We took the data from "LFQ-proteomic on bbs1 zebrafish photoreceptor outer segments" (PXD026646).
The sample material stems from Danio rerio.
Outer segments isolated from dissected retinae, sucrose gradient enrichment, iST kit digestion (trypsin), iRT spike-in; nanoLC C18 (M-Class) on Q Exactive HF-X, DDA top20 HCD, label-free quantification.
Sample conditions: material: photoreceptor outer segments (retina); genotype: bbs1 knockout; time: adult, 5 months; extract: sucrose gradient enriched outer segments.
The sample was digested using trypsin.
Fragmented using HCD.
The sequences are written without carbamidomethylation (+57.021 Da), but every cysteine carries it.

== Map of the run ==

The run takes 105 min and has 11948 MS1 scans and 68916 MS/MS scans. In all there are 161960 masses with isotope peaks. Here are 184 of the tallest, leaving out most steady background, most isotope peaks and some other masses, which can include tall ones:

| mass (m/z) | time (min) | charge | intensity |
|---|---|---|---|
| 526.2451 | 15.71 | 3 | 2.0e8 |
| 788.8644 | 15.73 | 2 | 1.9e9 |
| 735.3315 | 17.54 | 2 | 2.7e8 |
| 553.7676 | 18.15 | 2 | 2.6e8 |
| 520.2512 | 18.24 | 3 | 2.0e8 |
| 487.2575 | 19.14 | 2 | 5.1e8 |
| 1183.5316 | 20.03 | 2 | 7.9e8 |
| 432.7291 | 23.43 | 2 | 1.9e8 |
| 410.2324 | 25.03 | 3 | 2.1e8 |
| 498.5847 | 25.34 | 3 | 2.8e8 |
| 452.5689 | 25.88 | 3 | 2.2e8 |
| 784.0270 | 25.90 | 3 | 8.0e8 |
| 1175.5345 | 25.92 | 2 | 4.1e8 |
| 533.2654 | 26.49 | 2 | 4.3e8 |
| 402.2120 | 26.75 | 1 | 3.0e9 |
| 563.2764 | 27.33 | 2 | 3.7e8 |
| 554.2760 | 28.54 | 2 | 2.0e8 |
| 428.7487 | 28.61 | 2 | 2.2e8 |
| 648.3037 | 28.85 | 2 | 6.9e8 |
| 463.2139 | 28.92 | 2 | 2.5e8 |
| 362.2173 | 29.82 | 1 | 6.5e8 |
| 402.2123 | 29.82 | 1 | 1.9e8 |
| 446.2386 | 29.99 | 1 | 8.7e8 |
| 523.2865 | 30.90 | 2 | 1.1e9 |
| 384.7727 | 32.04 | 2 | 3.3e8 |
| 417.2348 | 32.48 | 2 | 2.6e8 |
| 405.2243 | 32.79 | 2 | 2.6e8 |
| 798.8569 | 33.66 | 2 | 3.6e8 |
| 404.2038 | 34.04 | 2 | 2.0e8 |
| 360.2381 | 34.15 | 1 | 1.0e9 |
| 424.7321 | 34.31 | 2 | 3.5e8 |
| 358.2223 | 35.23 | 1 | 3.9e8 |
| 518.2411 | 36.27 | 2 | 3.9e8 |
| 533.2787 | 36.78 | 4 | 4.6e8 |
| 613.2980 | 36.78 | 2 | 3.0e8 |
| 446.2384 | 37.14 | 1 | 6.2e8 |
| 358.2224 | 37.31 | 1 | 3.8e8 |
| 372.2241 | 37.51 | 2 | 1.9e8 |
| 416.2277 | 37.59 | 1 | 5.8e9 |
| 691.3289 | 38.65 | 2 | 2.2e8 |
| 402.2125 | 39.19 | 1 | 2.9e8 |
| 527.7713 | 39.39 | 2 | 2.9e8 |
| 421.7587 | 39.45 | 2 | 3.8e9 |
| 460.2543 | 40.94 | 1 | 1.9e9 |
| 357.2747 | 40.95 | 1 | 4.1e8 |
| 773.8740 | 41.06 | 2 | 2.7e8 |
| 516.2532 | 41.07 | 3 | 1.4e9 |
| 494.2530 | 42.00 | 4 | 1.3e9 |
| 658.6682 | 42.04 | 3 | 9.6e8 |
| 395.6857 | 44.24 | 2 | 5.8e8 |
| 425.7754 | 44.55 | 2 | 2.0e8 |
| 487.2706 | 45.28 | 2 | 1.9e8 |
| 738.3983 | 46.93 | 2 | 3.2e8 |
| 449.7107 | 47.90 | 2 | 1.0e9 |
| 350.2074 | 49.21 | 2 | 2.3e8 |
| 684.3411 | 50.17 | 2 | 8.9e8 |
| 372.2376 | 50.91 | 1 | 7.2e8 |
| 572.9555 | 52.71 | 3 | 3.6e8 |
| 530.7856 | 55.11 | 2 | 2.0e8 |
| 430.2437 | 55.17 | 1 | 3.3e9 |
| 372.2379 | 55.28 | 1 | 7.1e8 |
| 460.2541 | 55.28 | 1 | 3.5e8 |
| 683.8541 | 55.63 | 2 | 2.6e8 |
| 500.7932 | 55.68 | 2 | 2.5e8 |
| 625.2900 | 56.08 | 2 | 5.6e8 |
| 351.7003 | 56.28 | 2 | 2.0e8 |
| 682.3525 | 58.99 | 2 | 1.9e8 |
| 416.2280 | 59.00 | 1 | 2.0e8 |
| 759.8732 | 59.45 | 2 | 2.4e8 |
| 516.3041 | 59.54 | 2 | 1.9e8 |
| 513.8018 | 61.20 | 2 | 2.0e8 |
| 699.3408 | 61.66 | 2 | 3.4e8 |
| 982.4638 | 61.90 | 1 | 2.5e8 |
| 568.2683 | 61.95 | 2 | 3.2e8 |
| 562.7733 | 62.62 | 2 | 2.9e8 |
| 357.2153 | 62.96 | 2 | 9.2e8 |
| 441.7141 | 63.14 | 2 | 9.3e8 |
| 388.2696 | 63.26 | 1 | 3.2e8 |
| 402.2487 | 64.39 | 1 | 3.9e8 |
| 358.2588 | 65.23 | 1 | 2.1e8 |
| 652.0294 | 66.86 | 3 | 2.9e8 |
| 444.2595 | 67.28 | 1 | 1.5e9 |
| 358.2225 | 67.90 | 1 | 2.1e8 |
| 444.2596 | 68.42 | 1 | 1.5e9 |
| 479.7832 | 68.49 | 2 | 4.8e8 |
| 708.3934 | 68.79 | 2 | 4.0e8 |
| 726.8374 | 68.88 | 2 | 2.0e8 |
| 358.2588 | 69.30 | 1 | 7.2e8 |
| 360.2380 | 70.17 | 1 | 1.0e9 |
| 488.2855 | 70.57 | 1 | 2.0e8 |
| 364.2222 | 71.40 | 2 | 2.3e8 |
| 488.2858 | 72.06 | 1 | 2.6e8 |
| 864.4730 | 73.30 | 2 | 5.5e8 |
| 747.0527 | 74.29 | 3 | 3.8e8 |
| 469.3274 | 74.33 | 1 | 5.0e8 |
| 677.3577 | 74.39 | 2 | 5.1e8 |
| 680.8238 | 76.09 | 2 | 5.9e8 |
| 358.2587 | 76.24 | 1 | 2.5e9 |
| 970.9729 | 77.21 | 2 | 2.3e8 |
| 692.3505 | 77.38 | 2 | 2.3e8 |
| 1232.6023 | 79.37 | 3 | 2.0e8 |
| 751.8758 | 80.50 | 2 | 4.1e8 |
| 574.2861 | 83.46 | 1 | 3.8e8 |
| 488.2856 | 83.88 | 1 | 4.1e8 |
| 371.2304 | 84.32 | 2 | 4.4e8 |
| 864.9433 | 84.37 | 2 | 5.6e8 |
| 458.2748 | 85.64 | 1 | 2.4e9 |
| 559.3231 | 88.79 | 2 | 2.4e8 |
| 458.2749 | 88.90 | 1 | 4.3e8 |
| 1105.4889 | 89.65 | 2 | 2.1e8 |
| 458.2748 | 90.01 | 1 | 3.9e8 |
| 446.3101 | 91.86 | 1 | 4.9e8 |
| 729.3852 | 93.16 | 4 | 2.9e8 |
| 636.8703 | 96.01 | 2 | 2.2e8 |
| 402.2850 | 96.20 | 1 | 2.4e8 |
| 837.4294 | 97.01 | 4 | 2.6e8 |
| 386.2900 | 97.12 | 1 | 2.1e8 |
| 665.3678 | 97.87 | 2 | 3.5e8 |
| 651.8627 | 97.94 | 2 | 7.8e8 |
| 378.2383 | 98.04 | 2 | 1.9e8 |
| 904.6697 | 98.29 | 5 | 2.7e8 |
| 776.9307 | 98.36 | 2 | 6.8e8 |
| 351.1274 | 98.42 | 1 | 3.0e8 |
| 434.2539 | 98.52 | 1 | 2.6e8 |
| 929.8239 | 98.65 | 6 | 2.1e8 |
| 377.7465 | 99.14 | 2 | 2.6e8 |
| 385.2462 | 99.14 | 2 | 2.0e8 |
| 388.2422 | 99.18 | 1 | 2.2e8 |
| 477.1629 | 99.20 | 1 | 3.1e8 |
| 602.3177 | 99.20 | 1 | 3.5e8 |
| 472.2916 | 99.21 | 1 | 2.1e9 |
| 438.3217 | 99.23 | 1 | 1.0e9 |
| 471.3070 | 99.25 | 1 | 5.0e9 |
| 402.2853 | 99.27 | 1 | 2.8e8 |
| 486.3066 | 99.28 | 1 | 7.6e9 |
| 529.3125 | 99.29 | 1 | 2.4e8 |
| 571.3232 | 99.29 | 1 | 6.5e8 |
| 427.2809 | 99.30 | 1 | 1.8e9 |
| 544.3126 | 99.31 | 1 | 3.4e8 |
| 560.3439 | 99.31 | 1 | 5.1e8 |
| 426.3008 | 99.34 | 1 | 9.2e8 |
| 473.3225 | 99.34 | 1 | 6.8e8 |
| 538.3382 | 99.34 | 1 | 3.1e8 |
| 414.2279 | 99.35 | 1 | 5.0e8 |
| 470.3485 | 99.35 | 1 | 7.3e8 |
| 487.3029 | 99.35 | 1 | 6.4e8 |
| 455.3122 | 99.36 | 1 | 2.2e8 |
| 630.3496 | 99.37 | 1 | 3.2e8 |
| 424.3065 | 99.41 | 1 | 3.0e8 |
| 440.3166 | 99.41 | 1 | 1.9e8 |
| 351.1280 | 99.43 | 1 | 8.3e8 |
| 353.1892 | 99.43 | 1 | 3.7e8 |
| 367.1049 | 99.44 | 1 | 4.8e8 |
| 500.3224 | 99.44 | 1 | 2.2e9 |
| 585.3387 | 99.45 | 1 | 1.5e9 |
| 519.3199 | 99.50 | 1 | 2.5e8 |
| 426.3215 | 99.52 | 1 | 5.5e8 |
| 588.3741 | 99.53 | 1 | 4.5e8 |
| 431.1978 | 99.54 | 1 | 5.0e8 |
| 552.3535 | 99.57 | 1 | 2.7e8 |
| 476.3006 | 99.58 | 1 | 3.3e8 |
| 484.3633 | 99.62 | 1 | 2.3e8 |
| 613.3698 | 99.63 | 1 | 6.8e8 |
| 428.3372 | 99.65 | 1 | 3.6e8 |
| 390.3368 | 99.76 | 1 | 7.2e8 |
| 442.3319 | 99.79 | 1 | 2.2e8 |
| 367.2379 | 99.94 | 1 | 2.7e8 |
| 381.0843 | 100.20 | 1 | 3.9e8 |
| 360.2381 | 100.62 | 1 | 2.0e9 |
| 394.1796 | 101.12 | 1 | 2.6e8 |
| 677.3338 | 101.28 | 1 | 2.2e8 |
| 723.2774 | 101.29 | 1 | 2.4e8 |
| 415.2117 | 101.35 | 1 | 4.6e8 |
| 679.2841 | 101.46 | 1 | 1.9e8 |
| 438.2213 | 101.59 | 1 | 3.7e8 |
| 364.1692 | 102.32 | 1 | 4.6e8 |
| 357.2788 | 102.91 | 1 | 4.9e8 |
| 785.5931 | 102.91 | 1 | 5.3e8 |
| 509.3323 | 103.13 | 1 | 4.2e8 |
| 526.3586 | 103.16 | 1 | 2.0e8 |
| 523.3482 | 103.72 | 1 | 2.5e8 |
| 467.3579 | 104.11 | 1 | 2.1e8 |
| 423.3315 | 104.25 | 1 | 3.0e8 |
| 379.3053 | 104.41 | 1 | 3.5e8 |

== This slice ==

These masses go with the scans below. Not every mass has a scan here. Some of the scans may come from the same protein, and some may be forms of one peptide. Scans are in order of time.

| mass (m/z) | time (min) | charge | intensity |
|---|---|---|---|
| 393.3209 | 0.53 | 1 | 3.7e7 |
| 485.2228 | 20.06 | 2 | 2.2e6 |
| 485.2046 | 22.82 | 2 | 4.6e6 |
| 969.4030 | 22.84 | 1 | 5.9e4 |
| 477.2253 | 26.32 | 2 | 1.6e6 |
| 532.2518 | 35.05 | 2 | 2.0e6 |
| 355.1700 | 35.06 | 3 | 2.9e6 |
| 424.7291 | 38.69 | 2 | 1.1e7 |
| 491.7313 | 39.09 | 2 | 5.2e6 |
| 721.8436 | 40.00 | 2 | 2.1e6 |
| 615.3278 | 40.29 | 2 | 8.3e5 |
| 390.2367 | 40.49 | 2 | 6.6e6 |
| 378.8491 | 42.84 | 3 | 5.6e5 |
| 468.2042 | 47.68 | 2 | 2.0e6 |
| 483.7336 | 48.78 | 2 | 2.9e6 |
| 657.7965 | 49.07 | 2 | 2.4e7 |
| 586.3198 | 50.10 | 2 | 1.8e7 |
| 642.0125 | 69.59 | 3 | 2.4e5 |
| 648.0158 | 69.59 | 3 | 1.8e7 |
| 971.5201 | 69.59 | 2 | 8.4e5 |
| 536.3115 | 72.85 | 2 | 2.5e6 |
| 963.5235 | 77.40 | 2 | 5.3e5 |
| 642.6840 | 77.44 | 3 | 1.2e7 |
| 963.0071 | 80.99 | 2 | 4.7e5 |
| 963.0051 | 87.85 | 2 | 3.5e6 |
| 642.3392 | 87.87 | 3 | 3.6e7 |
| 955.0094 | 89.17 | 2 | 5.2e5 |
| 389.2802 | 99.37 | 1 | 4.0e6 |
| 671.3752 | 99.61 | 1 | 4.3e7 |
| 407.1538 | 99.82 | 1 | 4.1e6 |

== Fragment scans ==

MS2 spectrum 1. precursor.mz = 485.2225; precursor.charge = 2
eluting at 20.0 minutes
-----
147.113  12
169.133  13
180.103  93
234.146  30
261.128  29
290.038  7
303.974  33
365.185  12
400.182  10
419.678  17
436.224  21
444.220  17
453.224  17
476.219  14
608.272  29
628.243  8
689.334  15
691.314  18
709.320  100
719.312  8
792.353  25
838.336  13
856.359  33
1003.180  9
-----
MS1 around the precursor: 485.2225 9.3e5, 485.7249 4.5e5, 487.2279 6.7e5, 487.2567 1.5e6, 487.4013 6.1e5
Proposed peptide: IM[Oxidation]TGDAMSK [0.99]
Assignments:
ion	m/z
y1	147.113
y2	234.146
b2	261.128
y3	365.185
y8-18(2+)	419.678
y4	436.224
parent-64(2+)	453.224
parent-18(2+)	476.219
y6	608.272
y7-18	691.314
y7	709.320
y8-64	792.353
y8	856.359

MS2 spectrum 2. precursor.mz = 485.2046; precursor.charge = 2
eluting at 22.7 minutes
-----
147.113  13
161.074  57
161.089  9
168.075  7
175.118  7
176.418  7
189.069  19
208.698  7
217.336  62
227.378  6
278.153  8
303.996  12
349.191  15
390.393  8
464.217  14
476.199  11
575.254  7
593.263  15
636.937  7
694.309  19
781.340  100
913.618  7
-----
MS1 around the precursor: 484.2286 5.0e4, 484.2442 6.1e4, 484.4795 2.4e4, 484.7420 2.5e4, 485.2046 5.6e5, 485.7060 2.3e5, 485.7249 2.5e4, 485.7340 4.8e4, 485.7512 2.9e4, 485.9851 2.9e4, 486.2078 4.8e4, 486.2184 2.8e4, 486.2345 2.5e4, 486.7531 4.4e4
Proposed peptide: GMSTEDAMK [0.99]
Assignments:
ion	m/z
y1	147.113
a2	161.074
b2	189.069
y2	278.153
y3	349.191
y4	464.217
parent-18(2+)	476.199
y5-18	575.254
y5	593.263
y6	694.309
y7	781.340

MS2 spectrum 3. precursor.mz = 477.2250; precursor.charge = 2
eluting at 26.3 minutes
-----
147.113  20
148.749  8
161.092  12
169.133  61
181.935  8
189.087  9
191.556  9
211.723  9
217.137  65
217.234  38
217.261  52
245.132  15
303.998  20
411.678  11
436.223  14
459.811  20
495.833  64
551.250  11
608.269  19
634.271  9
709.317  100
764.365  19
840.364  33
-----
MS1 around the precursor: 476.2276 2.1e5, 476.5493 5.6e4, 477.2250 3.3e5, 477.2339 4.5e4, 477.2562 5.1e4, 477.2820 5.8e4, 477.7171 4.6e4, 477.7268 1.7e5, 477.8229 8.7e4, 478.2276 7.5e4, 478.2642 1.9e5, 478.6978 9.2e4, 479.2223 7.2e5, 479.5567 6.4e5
Compared with scan 1, this peptide measures about 16.00 Da lighter. Recurring here: scan 1's y1, y4, y6 and y7. Moved by the same mass: that scan's b2 to 245.132, y8 to 840.364.
Proposed peptide: IMTGDAMSK [0.99]
Assignments:
ion	m/z
y1	147.113
a2	217.137
b2	245.132
y8-18(2+)	411.678
y4	436.223
y5	551.250
y6	608.269
y7	709.317
y8	840.364

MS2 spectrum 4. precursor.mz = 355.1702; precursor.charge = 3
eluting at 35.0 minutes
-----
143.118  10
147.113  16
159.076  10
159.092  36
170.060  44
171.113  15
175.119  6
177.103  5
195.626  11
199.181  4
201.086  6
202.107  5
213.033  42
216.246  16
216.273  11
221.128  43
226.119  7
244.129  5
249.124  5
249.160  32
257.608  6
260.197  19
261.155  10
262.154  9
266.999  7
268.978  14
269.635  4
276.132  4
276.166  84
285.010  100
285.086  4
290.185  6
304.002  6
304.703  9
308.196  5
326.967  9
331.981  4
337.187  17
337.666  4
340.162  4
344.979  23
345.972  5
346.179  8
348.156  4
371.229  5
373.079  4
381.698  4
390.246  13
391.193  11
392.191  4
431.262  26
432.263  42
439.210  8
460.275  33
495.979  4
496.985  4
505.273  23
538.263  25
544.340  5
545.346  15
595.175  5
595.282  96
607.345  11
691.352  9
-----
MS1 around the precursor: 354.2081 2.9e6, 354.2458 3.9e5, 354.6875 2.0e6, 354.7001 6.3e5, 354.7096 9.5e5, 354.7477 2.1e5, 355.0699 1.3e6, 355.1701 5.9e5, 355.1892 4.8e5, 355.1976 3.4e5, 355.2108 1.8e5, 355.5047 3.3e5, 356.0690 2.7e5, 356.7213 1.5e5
Proposed peptide: WDAWDSRK [0.90]
Assignments:
ion	m/z
y1	147.113
imm. W	159.092
y3(2+)	195.626
y5-17(2+)	337.666
y5(2+)	346.179
y6(2+)	381.698
y3	390.246
y7(2+)	439.210
y4	505.273
y5	691.352

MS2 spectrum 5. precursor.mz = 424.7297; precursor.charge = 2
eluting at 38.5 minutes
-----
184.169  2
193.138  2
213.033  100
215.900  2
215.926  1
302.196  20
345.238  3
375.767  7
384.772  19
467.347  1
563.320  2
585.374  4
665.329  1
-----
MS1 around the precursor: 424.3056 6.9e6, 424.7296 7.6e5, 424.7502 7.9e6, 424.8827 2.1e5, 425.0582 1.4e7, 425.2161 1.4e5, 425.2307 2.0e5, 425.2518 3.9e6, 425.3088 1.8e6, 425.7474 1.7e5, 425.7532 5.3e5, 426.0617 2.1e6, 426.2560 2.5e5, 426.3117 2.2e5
Proposed peptide: DAVPTFAK [0.60]; alternatively none of these [0.40]
Assignments:
ion	m/z
y5	563.320

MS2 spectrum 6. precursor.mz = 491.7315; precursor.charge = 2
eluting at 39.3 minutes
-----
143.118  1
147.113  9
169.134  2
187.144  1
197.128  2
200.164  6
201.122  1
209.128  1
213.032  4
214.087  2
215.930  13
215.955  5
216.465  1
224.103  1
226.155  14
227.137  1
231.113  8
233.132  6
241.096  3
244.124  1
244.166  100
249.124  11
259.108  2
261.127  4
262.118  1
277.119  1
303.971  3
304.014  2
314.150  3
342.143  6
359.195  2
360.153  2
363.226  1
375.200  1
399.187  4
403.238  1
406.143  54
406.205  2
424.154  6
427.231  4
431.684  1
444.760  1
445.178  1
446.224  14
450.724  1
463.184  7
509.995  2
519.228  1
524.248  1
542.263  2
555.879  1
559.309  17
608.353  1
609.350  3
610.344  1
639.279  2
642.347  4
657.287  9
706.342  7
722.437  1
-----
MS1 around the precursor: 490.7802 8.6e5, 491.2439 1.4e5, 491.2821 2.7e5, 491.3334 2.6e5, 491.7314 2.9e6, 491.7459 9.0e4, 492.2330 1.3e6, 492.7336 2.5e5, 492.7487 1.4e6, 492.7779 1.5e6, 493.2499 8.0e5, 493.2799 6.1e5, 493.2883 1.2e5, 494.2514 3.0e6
Proposed peptide: EFM[Oxidation]ISDPK [0.99]
Assignments:
ion	m/z
y1	147.113
internal IS	201.122
y2-18	226.155
y2-17	227.137
internal M[Oxidation]I-28	233.132
y2	244.166
a2	249.124
b2-18	259.108
internal M[Oxidation]I	261.127
b2	277.119
y3	359.195
b3-64	360.153
b3-18	406.143
b3	424.154
y4	446.224
internal M[Oxidation]ISD	463.184
b4-18	519.228
y5	559.309
y6-64	642.347
y6	706.342

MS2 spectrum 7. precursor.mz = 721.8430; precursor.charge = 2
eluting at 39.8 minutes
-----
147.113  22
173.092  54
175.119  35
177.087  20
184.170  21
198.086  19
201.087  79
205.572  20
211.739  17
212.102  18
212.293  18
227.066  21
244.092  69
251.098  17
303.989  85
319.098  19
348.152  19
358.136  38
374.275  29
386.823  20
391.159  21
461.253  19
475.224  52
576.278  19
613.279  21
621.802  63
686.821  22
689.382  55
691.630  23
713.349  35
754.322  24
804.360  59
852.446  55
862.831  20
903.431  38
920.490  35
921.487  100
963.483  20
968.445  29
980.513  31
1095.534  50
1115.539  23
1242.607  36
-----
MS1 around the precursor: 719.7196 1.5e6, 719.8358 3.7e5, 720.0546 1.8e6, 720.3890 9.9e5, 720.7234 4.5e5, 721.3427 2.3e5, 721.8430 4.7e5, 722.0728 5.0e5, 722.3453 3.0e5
Proposed peptide: AEFDQYAEDVKK [0.99]
Assignments:
ion	m/z
y1	147.113
a2	173.092
b2	201.087
b3	348.152
y3	374.275
internal FDQ	391.159
y10(2+)	621.802
y6	689.382
y7	852.446
y8-17	963.483
y8	980.513
y9	1095.534
y10	1242.607

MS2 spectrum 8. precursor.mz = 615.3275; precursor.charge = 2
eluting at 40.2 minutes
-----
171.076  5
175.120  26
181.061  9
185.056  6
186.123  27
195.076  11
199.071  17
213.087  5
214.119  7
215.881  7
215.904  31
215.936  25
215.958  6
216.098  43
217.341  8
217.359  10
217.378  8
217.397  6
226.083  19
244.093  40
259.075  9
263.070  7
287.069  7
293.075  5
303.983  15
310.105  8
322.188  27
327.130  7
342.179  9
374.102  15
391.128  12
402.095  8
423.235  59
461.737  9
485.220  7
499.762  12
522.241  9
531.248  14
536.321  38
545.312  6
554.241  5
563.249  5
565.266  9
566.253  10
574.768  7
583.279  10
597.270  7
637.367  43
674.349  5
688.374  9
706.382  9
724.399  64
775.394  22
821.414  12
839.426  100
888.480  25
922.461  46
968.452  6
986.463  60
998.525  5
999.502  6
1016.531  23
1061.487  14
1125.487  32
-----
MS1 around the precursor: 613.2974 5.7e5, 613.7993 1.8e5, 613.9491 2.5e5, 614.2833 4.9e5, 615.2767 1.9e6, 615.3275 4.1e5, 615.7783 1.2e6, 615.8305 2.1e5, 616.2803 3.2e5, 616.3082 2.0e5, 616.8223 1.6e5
Proposed peptide: NVQLTEQEIR [0.99]
Assignments:
ion	m/z
y1	175.120
a2	186.123
b2	214.119
b3	342.179
y8-18(2+)	499.762
y4	545.312
y5	674.349
y6	775.394
y7	888.480
y8-18	998.525
y8-17	999.502
y8	1016.531
Apparently also in the isolation window: NEM[Oxidation]DSTLTFR (2+), giving b2 244.093, y2 322.188, b3 391.128, y3 423.235, y4 536.321, y5 637.367, y6 724.399, y7 839.426, y8 986.463

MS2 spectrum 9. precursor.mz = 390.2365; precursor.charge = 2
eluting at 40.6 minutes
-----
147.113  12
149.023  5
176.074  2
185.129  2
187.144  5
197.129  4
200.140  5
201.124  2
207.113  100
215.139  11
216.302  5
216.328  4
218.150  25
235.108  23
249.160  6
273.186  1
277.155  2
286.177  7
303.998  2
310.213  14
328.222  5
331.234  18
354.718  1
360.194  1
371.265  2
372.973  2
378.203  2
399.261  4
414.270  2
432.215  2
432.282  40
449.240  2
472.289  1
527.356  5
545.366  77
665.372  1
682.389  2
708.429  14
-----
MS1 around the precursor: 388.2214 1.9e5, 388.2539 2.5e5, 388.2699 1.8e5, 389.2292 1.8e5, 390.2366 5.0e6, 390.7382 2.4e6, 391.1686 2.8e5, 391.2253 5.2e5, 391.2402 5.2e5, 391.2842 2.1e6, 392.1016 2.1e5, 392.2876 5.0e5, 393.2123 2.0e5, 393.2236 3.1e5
Proposed peptide: AYITLAK [0.99]
Assignments:
ion	m/z
y1	147.113
internal LA	185.129
internal IT-28	187.144
internal IT-18	197.129
y2-18	200.140
y2-17	201.124
a2	207.113
internal IT	215.139
y2	218.150
b2	235.108
internal YI-28	249.160
y5(2+)	273.186
internal YI	277.155
internal TLA	286.177
internal ITL-18	310.213
internal ITL	328.222
y3	331.234
y6(2+)	354.718
internal YIT-18	360.194
internal YIT	378.203
internal ITLA	399.261
y4-18	414.270
y4	432.282
b4	449.240
y5-18	527.356
y5	545.366
y6	708.429

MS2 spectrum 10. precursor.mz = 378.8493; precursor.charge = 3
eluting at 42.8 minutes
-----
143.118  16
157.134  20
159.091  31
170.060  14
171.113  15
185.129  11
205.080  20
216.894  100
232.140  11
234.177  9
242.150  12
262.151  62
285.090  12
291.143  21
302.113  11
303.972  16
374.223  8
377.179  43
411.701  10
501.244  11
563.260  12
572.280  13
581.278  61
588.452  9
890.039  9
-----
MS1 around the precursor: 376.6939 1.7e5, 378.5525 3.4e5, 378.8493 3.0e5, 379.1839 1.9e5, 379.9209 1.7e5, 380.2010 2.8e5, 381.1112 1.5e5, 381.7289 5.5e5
Proposed peptide: AKWDAWDSR [0.99]
Assignments:
ion	m/z
imm. W	159.091
y2	262.151
y3	377.179
b4	501.244
y4	563.260
b5	572.280

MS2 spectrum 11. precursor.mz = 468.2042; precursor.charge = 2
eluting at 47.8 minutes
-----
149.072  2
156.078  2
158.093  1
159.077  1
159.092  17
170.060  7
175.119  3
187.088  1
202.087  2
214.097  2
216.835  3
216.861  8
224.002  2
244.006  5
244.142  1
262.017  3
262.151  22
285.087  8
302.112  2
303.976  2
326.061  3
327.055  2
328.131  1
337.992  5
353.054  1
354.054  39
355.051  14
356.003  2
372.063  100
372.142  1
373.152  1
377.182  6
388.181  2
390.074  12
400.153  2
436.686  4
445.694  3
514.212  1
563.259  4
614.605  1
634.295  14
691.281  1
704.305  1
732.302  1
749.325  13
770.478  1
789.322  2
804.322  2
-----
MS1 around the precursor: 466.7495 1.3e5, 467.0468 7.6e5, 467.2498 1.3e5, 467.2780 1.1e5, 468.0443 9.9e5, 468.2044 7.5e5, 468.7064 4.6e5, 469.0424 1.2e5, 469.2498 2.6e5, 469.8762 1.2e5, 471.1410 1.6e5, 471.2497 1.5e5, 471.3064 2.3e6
Relative to scan 4, the neutral mass is about 128.09 Da lighter. Shifted by that mass: scan 4's y3 to 262.151 (y2 here), y4 to 377.182 (y3 here), y5 to 563.259 (y4 here).
Proposed peptide: WDAWDSR [0.99]
Assignments:
ion	m/z
y1-17	158.093
imm. W	159.092
y1	175.119
y2-18	244.142
y2	262.151
b2	302.112
b3	373.152
y3	377.182
y4	563.259
y5	634.295
y6-17	732.302
y6	749.325

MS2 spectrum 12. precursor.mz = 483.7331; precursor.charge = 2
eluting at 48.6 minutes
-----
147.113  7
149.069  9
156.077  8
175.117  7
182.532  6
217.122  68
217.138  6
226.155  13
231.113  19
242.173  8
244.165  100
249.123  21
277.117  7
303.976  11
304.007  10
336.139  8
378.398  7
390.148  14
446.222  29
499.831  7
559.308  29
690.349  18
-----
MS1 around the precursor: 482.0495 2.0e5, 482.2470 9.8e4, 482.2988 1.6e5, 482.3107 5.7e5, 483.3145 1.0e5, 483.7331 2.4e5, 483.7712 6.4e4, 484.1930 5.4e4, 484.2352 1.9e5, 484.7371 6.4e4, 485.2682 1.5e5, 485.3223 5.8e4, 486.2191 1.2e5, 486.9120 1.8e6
Against scan 6, the neutral mass is about 16.00 Da lighter. Recurring here: scan 6's b2, y1, y2, y4 and y5. Shifted by that mass: that scan's y6 to 690.349.
Proposed peptide: EFMISDPK [0.99]
Assignments:
ion	m/z
y1	147.113
y2-18	226.155
y2	244.165
a2	249.123
b2	277.117
b3-18	390.148
y4	446.222
y5	559.308
y6	690.349

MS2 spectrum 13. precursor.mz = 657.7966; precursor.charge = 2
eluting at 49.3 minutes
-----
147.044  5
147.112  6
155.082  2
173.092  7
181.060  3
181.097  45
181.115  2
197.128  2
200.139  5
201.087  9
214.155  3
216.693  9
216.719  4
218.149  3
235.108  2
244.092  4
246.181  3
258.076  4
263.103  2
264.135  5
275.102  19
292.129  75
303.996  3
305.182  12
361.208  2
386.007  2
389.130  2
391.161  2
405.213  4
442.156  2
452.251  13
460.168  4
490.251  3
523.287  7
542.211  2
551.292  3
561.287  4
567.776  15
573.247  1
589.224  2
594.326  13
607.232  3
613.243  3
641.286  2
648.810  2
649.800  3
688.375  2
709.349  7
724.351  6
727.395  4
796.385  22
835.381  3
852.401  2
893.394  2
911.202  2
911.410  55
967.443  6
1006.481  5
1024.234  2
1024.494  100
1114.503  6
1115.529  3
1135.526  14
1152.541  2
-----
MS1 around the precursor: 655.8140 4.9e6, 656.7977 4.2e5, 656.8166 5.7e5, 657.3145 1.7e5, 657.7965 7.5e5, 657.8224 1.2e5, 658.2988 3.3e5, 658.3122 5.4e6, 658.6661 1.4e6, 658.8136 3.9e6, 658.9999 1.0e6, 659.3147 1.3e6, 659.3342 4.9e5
Compared with scan 7, this peptide measures about 128.09 Da lighter. Recurring here: scan 7's b2 and y1. Shifted by that mass: scan 7's y3 to 246.181 (y2 here), y6 to 561.287 (y5 here), y7 to 724.351 (y6 here), y8 to 852.401 (y7 here), y9 to 967.443 (y8 here).
Proposed peptide: AEFDQYAEDVK [0.90]
Assignments:
ion	m/z
y1	147.112
a2	173.092
b2	201.087
y2	246.181
y3	361.208
y4	490.251
y5	561.287
y6	724.351
y7-17	835.381
y7	852.401
y8	967.443
y9	1114.503
Apparently also in the isolation window: YQIDSDAAFSAK (2+), giving y2 218.149, b2 292.129, y3 305.182, b3 405.213, y4 452.251, y5 523.287, y6 594.326, y7 709.349, y8 796.385, y9 911.410, y10 1024.494

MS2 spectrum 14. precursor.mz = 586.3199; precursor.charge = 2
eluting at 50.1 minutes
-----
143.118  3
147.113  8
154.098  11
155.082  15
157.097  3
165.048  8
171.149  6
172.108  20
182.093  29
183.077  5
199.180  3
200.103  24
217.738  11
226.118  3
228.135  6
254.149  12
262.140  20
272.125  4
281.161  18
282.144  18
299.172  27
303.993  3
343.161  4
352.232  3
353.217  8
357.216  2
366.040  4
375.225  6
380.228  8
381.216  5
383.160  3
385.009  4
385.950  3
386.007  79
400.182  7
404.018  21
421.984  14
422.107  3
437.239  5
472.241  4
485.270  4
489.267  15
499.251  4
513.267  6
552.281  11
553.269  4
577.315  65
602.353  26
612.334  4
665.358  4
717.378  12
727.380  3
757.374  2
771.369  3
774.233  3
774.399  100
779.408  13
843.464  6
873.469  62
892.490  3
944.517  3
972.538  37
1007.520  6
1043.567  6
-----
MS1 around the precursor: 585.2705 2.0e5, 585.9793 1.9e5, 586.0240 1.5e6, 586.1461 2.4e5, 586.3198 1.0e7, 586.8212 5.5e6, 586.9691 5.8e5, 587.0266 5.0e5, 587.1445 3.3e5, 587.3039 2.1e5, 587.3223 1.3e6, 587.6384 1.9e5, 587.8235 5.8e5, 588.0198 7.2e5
Proposed peptide: QAVVGDINIDK [0.99]
Assignments:
ion	m/z
y1	147.113
internal VG	157.097
a2	172.108
b2-18	182.093
b2-17	183.077
b2	200.103
internal IN	228.135
y2	262.140
internal VGD	272.125
b3-18	281.161
b3-17	282.144
b3	299.172
internal DIN	343.161
y3-18	357.216
y3	375.225
b4-18	380.228
b4-17	381.216
internal GDIN	400.182
y8(2+)	437.239
y4-17	472.241
y4	489.267
b6-18	552.281
parent-18(2+)	577.315
y5	602.353
b7-18	665.358
y6	717.378
y7-17	757.374
y7	774.399
b8-18	779.408
y8	873.469
b9-18	892.490
y9	972.538
b10-18	1007.520
y10	1043.567

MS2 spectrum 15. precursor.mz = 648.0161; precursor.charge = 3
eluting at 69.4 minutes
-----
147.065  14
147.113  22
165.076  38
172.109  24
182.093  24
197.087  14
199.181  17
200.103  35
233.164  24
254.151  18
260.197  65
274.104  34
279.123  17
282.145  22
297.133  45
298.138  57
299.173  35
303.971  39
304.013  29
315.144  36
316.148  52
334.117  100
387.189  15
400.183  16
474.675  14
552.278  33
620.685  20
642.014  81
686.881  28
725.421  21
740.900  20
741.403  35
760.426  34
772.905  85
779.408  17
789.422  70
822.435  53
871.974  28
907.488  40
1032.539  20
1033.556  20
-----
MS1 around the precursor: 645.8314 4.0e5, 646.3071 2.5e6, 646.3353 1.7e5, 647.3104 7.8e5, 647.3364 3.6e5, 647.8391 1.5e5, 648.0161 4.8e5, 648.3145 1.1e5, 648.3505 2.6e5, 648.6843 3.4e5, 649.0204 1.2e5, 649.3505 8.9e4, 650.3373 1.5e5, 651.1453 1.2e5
Relative to scan 14, this peptide measures about 770.40 Da heavier. Shared peaks include scan 14's b2, b3 and y1. Moved by the same mass, divided by the ion's charge: scan 14's y2 to 1032.539 (y9 here), y8(2+) to 822.435 (y15(2+) here).
Proposed peptide: QAVVGDINIDKPGM[Oxidation]IDLK [0.99]
Assignments:
ion	m/z
y1	147.113
a2	172.109
b2-18	182.093
b2	200.103
y2	260.197
b3-17	282.145
b3	299.173
internal GDIN	400.183
b6-18	552.278
parent-18(3+)	642.014
y12(2+)	686.881
y7-64	725.421
y14(2+)	772.905
b8-18	779.408
y7	789.422
y15(2+)	822.435
y16(2+)	871.974
y17(2+)	907.488
y9	1032.539

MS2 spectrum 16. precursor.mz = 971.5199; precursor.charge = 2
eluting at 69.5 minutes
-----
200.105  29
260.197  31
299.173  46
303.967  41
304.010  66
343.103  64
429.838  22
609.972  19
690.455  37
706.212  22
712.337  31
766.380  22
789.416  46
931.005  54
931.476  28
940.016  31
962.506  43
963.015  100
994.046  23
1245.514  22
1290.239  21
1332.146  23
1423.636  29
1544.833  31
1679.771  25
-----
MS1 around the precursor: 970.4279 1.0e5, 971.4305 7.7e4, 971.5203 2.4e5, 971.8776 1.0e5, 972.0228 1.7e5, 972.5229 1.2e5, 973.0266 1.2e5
Same neutral mass as scan 15, at another charge and at about the same time. The peaks in common include scan 15's b2, b3, y2 and y7.
Proposed peptide: QAVVGDINIDKPGM[Oxidation]IDLK [0.60]; alternatively none of these [0.40]
Assignments:
ion	m/z
b2	200.105
y2	260.197
b3	299.173
y7	789.416
parent-18(2+)	962.506
parent-17(2+)	963.015

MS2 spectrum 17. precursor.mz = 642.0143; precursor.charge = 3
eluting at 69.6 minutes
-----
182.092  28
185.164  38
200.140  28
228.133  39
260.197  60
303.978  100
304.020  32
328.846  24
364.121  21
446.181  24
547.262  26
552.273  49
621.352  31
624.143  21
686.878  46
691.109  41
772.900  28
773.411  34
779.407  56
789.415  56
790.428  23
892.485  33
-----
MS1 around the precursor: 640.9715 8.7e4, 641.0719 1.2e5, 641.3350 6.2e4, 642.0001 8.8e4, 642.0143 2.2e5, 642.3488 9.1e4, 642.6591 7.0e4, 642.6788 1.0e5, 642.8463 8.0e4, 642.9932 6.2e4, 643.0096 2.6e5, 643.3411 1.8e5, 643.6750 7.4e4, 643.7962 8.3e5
Proposed peptide: no reliable match

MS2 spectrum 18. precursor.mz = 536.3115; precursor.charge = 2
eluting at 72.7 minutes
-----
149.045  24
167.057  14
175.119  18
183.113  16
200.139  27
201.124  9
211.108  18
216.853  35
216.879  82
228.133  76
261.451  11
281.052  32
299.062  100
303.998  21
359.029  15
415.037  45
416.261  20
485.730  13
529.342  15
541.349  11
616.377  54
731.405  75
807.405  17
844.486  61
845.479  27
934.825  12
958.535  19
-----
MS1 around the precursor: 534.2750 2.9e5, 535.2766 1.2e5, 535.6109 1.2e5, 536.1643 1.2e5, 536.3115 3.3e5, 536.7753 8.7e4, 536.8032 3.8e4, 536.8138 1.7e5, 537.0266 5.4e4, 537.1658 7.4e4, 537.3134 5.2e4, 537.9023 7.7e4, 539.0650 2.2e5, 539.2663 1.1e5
Proposed peptide: INIDSIIQR [0.50]; alternatively LNIDSIIQR [0.50]
The I/L forms fit the peaks equally well.
Assignments (best match):
ion	m/z
y1	175.119
internal SI-18	183.113
a2	200.139
internal SI	201.124
b2-17	211.108
b2	228.133
y3	416.261
y4	529.342
y5	616.377
y6	731.405
y7	844.486
y8	958.535

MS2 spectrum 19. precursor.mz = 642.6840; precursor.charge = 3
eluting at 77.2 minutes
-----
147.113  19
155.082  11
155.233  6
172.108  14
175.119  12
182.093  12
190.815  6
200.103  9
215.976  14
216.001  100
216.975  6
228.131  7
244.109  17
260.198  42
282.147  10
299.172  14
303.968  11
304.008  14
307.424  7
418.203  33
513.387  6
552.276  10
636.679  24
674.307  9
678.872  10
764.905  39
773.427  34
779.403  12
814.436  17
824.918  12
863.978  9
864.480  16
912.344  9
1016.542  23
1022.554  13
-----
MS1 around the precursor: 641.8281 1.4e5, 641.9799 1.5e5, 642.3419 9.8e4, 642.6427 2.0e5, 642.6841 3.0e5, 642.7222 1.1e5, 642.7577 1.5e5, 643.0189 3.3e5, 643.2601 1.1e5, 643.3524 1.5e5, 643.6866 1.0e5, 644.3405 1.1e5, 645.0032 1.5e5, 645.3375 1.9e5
Against scan 15, this peptide measures about 16.00 Da lighter. The peaks in common include that scan's b2, b3, y1 and y2. Shifted by that mass, divided by the ion's charge: that scan's y7 to 773.427, y9 to 1016.542, y12(2+) to 678.872, y14(2+) to 764.905, y15(2+) to 814.436.
Proposed peptide: QAVVGDINIDKPGMIDLK [0.90]
Assignments:
ion	m/z
y1	147.113
internal PG	155.082
a2	172.108
b2-18	182.093
b2	200.103
y2	260.198
b3-17	282.147
b3	299.172
b6-18	552.276
parent-18(3+)	636.679
y12(2+)	678.872
y14(2+)	764.905
y7	773.427
b8-18	779.403
y15(2+)	814.436
b16-18(2+)	824.918
y16(2+)	863.978
y16(2+) iso1	864.480
y9	1016.542

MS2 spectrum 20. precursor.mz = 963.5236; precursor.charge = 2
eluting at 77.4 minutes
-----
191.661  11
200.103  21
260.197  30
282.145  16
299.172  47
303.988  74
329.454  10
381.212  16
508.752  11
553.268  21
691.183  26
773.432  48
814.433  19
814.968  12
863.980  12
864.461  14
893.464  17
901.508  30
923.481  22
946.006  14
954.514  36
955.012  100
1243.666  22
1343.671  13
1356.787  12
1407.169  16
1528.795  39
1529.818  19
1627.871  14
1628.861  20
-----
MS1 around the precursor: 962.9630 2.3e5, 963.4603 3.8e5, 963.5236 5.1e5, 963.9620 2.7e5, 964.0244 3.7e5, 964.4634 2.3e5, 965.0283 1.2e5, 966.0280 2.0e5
The same neutral mass as scan 19, in a different charge state and at about the same time. The peaks in common include scan 19's b2, b3, y2, y7, y15(2+) and y16(2+).
Proposed peptide: QAVVGDINIDKPGMIDLK [0.90]
Assignments:
ion	m/z
b2	200.103
y2	260.197
b3-17	282.145
b3	299.172
b4-17	381.212
b6-17	553.268
y7	773.432
y15(2+)	814.433
y16(2+)	863.980
b9-17	893.464
y8	901.508
parent-18(2+)	954.514
parent-17(2+)	955.012
y11	1243.666
y14	1528.795
y15	1627.871
y15 iso1	1628.861

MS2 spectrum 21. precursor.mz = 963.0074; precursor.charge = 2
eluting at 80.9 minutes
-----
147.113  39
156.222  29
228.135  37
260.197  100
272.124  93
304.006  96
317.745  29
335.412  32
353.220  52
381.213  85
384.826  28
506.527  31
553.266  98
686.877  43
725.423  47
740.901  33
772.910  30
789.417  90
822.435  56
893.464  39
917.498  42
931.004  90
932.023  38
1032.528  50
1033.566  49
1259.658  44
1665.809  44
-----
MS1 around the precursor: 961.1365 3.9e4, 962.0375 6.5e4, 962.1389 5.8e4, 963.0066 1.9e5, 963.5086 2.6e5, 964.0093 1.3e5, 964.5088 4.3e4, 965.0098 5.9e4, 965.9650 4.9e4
Compared with scan 15, the neutral mass is about 17.03 Da lighter. The peaks in common include scan 15's y1, y2, y7, y9, y12(2+), y14(2+) and y15(2+).
Proposed peptide: [Gln->pyro-Glu]-QAVVGDINIDKPGM[Oxidation]IDLK [0.99]
Assignments:
ion	m/z
y1	147.113
internal IN	228.135
y2	260.197
internal VGD	272.124
a4	353.220
b4	381.213
b6	553.266
y12(2+)	686.877
y14-64(2+)	740.901
y14(2+)	772.910
y7	789.417
y15(2+)	822.435
b9	893.464
y8	917.498
parent-64(2+)	931.004
y9	1032.528
y11	1259.658
b16	1665.809

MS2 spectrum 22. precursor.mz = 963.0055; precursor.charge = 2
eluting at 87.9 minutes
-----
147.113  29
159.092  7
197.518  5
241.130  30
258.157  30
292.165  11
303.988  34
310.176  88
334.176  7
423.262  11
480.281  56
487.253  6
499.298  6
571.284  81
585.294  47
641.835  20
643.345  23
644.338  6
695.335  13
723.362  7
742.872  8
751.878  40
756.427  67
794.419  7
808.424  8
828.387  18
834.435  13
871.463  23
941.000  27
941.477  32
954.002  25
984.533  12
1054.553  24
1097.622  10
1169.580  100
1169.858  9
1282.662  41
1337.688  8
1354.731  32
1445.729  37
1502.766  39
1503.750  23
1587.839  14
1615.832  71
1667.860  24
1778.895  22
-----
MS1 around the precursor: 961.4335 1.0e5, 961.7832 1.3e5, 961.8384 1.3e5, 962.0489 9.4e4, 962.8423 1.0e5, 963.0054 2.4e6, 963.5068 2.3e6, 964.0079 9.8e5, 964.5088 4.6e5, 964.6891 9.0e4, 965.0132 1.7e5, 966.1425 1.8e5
Proposed peptide: TRPTDQELLDLYGLYK [0.99]
Assignments:
ion	m/z
y1	147.113
b2-17	241.130
b2	258.157
y2-18	292.165
y2	310.176
internal LYG	334.176
y3	423.262
y4	480.281
b5	571.284
b10(2+)	585.294
b11(2+)	641.835
y5	643.345
b12(2+)	723.362
b13-18(2+)	742.872
b13(2+)	751.878
y6	756.427
b14(2+)	808.424
b7	828.387
y14(2+)	834.435
y7	871.463
b8	941.477
parent-18(2+)	954.002
y8	984.533
b9	1054.553
y9	1097.622
b10	1169.580
b11	1282.662
y11-17	1337.688
y11	1354.731
b12	1445.729
b13	1502.766
a14	1587.839
b14	1615.832
y14	1667.860
b15	1778.895

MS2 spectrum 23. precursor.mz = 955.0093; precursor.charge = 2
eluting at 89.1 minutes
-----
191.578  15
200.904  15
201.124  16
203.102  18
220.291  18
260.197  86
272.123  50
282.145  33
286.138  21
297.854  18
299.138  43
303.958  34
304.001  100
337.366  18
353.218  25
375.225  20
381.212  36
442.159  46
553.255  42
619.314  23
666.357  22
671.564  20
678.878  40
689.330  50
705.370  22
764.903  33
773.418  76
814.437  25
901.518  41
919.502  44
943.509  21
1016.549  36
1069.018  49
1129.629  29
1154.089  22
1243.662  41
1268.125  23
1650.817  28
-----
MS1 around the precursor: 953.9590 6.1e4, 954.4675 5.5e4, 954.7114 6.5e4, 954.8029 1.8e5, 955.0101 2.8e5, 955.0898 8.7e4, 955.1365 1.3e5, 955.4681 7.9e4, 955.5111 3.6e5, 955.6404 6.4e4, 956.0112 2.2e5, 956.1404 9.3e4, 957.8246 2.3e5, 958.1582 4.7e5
Relative to scan 21, this peptide measures about 16.00 Da lighter. Shared peaks include scan 21's b4, b6 and y2. Shifted by that mass, divided by the ion's charge: that scan's y7 to 773.418, y8 to 901.518, y9 to 1016.549, y11 to 1243.662, y12(2+) to 678.878.
Proposed peptide: [Gln->pyro-Glu]-QAVVGDINIDKPGMIDLK [0.99]
Assignments:
ion	m/z
y2	260.197
internal VGD	272.123
b3	282.145
internal GDI	286.138
a4	353.218
y3	375.225
b4	381.212
b6	553.255
b7	666.357
y12(2+)	678.878
y14(2+)	764.903
y7	773.418
y15(2+)	814.437
y8	901.518
y9	1016.549
y10	1129.629
y11	1243.662

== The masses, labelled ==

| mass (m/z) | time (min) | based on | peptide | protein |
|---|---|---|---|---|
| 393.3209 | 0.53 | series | likely a PEG-type polymer or detergent, in a series with steps of C2H4O | - |
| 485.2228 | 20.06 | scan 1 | IM[Oxidation]TGDAMSK | cotl1 |
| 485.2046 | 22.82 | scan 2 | GMSTEDAMK | acbd7 |
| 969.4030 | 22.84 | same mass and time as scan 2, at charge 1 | GMSTEDAMK | acbd7 |
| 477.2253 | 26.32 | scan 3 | IMTGDAMSK | cotl1 |
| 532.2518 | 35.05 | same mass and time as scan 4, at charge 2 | WDAWDSRK | acbd7 |
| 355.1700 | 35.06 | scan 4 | WDAWDSRK | acbd7 |
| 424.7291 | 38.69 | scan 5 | DAVPTFAK (uncertain) | cotl1, if the peptide is right |
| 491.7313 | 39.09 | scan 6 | EFM[Oxidation]ISDPK | cotl1 |
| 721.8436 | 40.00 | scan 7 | AEFDQYAEDVKK | acbd7 |
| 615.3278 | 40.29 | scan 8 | NVQLTEQEIR | a variant or close relative of ppp1caa |
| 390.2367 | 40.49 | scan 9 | AYITLAK | acbd7 |
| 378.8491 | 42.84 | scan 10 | AKWDAWDSR | acbd7 |
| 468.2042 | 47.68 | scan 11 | WDAWDSR | acbd7 |
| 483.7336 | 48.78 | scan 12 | EFMISDPK | cotl1 |
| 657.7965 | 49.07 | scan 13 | AEFDQYAEDVK | acbd7 |
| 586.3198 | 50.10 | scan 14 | QAVVGDINIDK | acbd7 |
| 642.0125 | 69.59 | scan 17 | no label | - |
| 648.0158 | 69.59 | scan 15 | QAVVGDINIDKPGM[Oxidation]IDLK | acbd7 |
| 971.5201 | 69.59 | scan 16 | QAVVGDINIDKPGM[Oxidation]IDLK (uncertain) | acbd7, if the peptide is right |
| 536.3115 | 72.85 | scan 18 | INIDSIIQR (I or L uncertain) | ppp1caa |
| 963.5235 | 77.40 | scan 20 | QAVVGDINIDKPGMIDLK | acbd7 |
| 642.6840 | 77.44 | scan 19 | QAVVGDINIDKPGMIDLK | acbd7 |
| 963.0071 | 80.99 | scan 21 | [Gln->pyro-Glu]-QAVVGDINIDKPGM[Oxidation]IDLK | acbd7 |
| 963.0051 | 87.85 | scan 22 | TRPTDQELLDLYGLYK | acbd7 |
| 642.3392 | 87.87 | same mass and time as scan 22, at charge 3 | TRPTDQELLDLYGLYK | acbd7 |
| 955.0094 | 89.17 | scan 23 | [Gln->pyro-Glu]-QAVVGDINIDKPGMIDLK | acbd7 |
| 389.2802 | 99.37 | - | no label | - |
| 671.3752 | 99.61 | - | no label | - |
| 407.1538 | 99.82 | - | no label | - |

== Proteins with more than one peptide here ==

- Scans 1, 3, 6 and 12: 2 peptides of Coactosin-like protein (cotl1, Q6PFT7). These scans cover residues 64-72 and 111-118 of its 142 residues. Scan 5 may belong here too.
- Scans 2, 4, 7, 9, 10, 11, 13, 14, 15, 19, 20, 21, 22 and 23: 10 peptides of Acbd7 protein (acbd7, Q4V8S5). These scans cover residues 5-16, 19-52 and 55-80 of its 88 residues. Scan 16 may belong here too.
- Scans 8 and 18: 2 peptides of Serine/threonine-protein phosphatase (ppp1caa, Q6NSN6) or of its close relatives.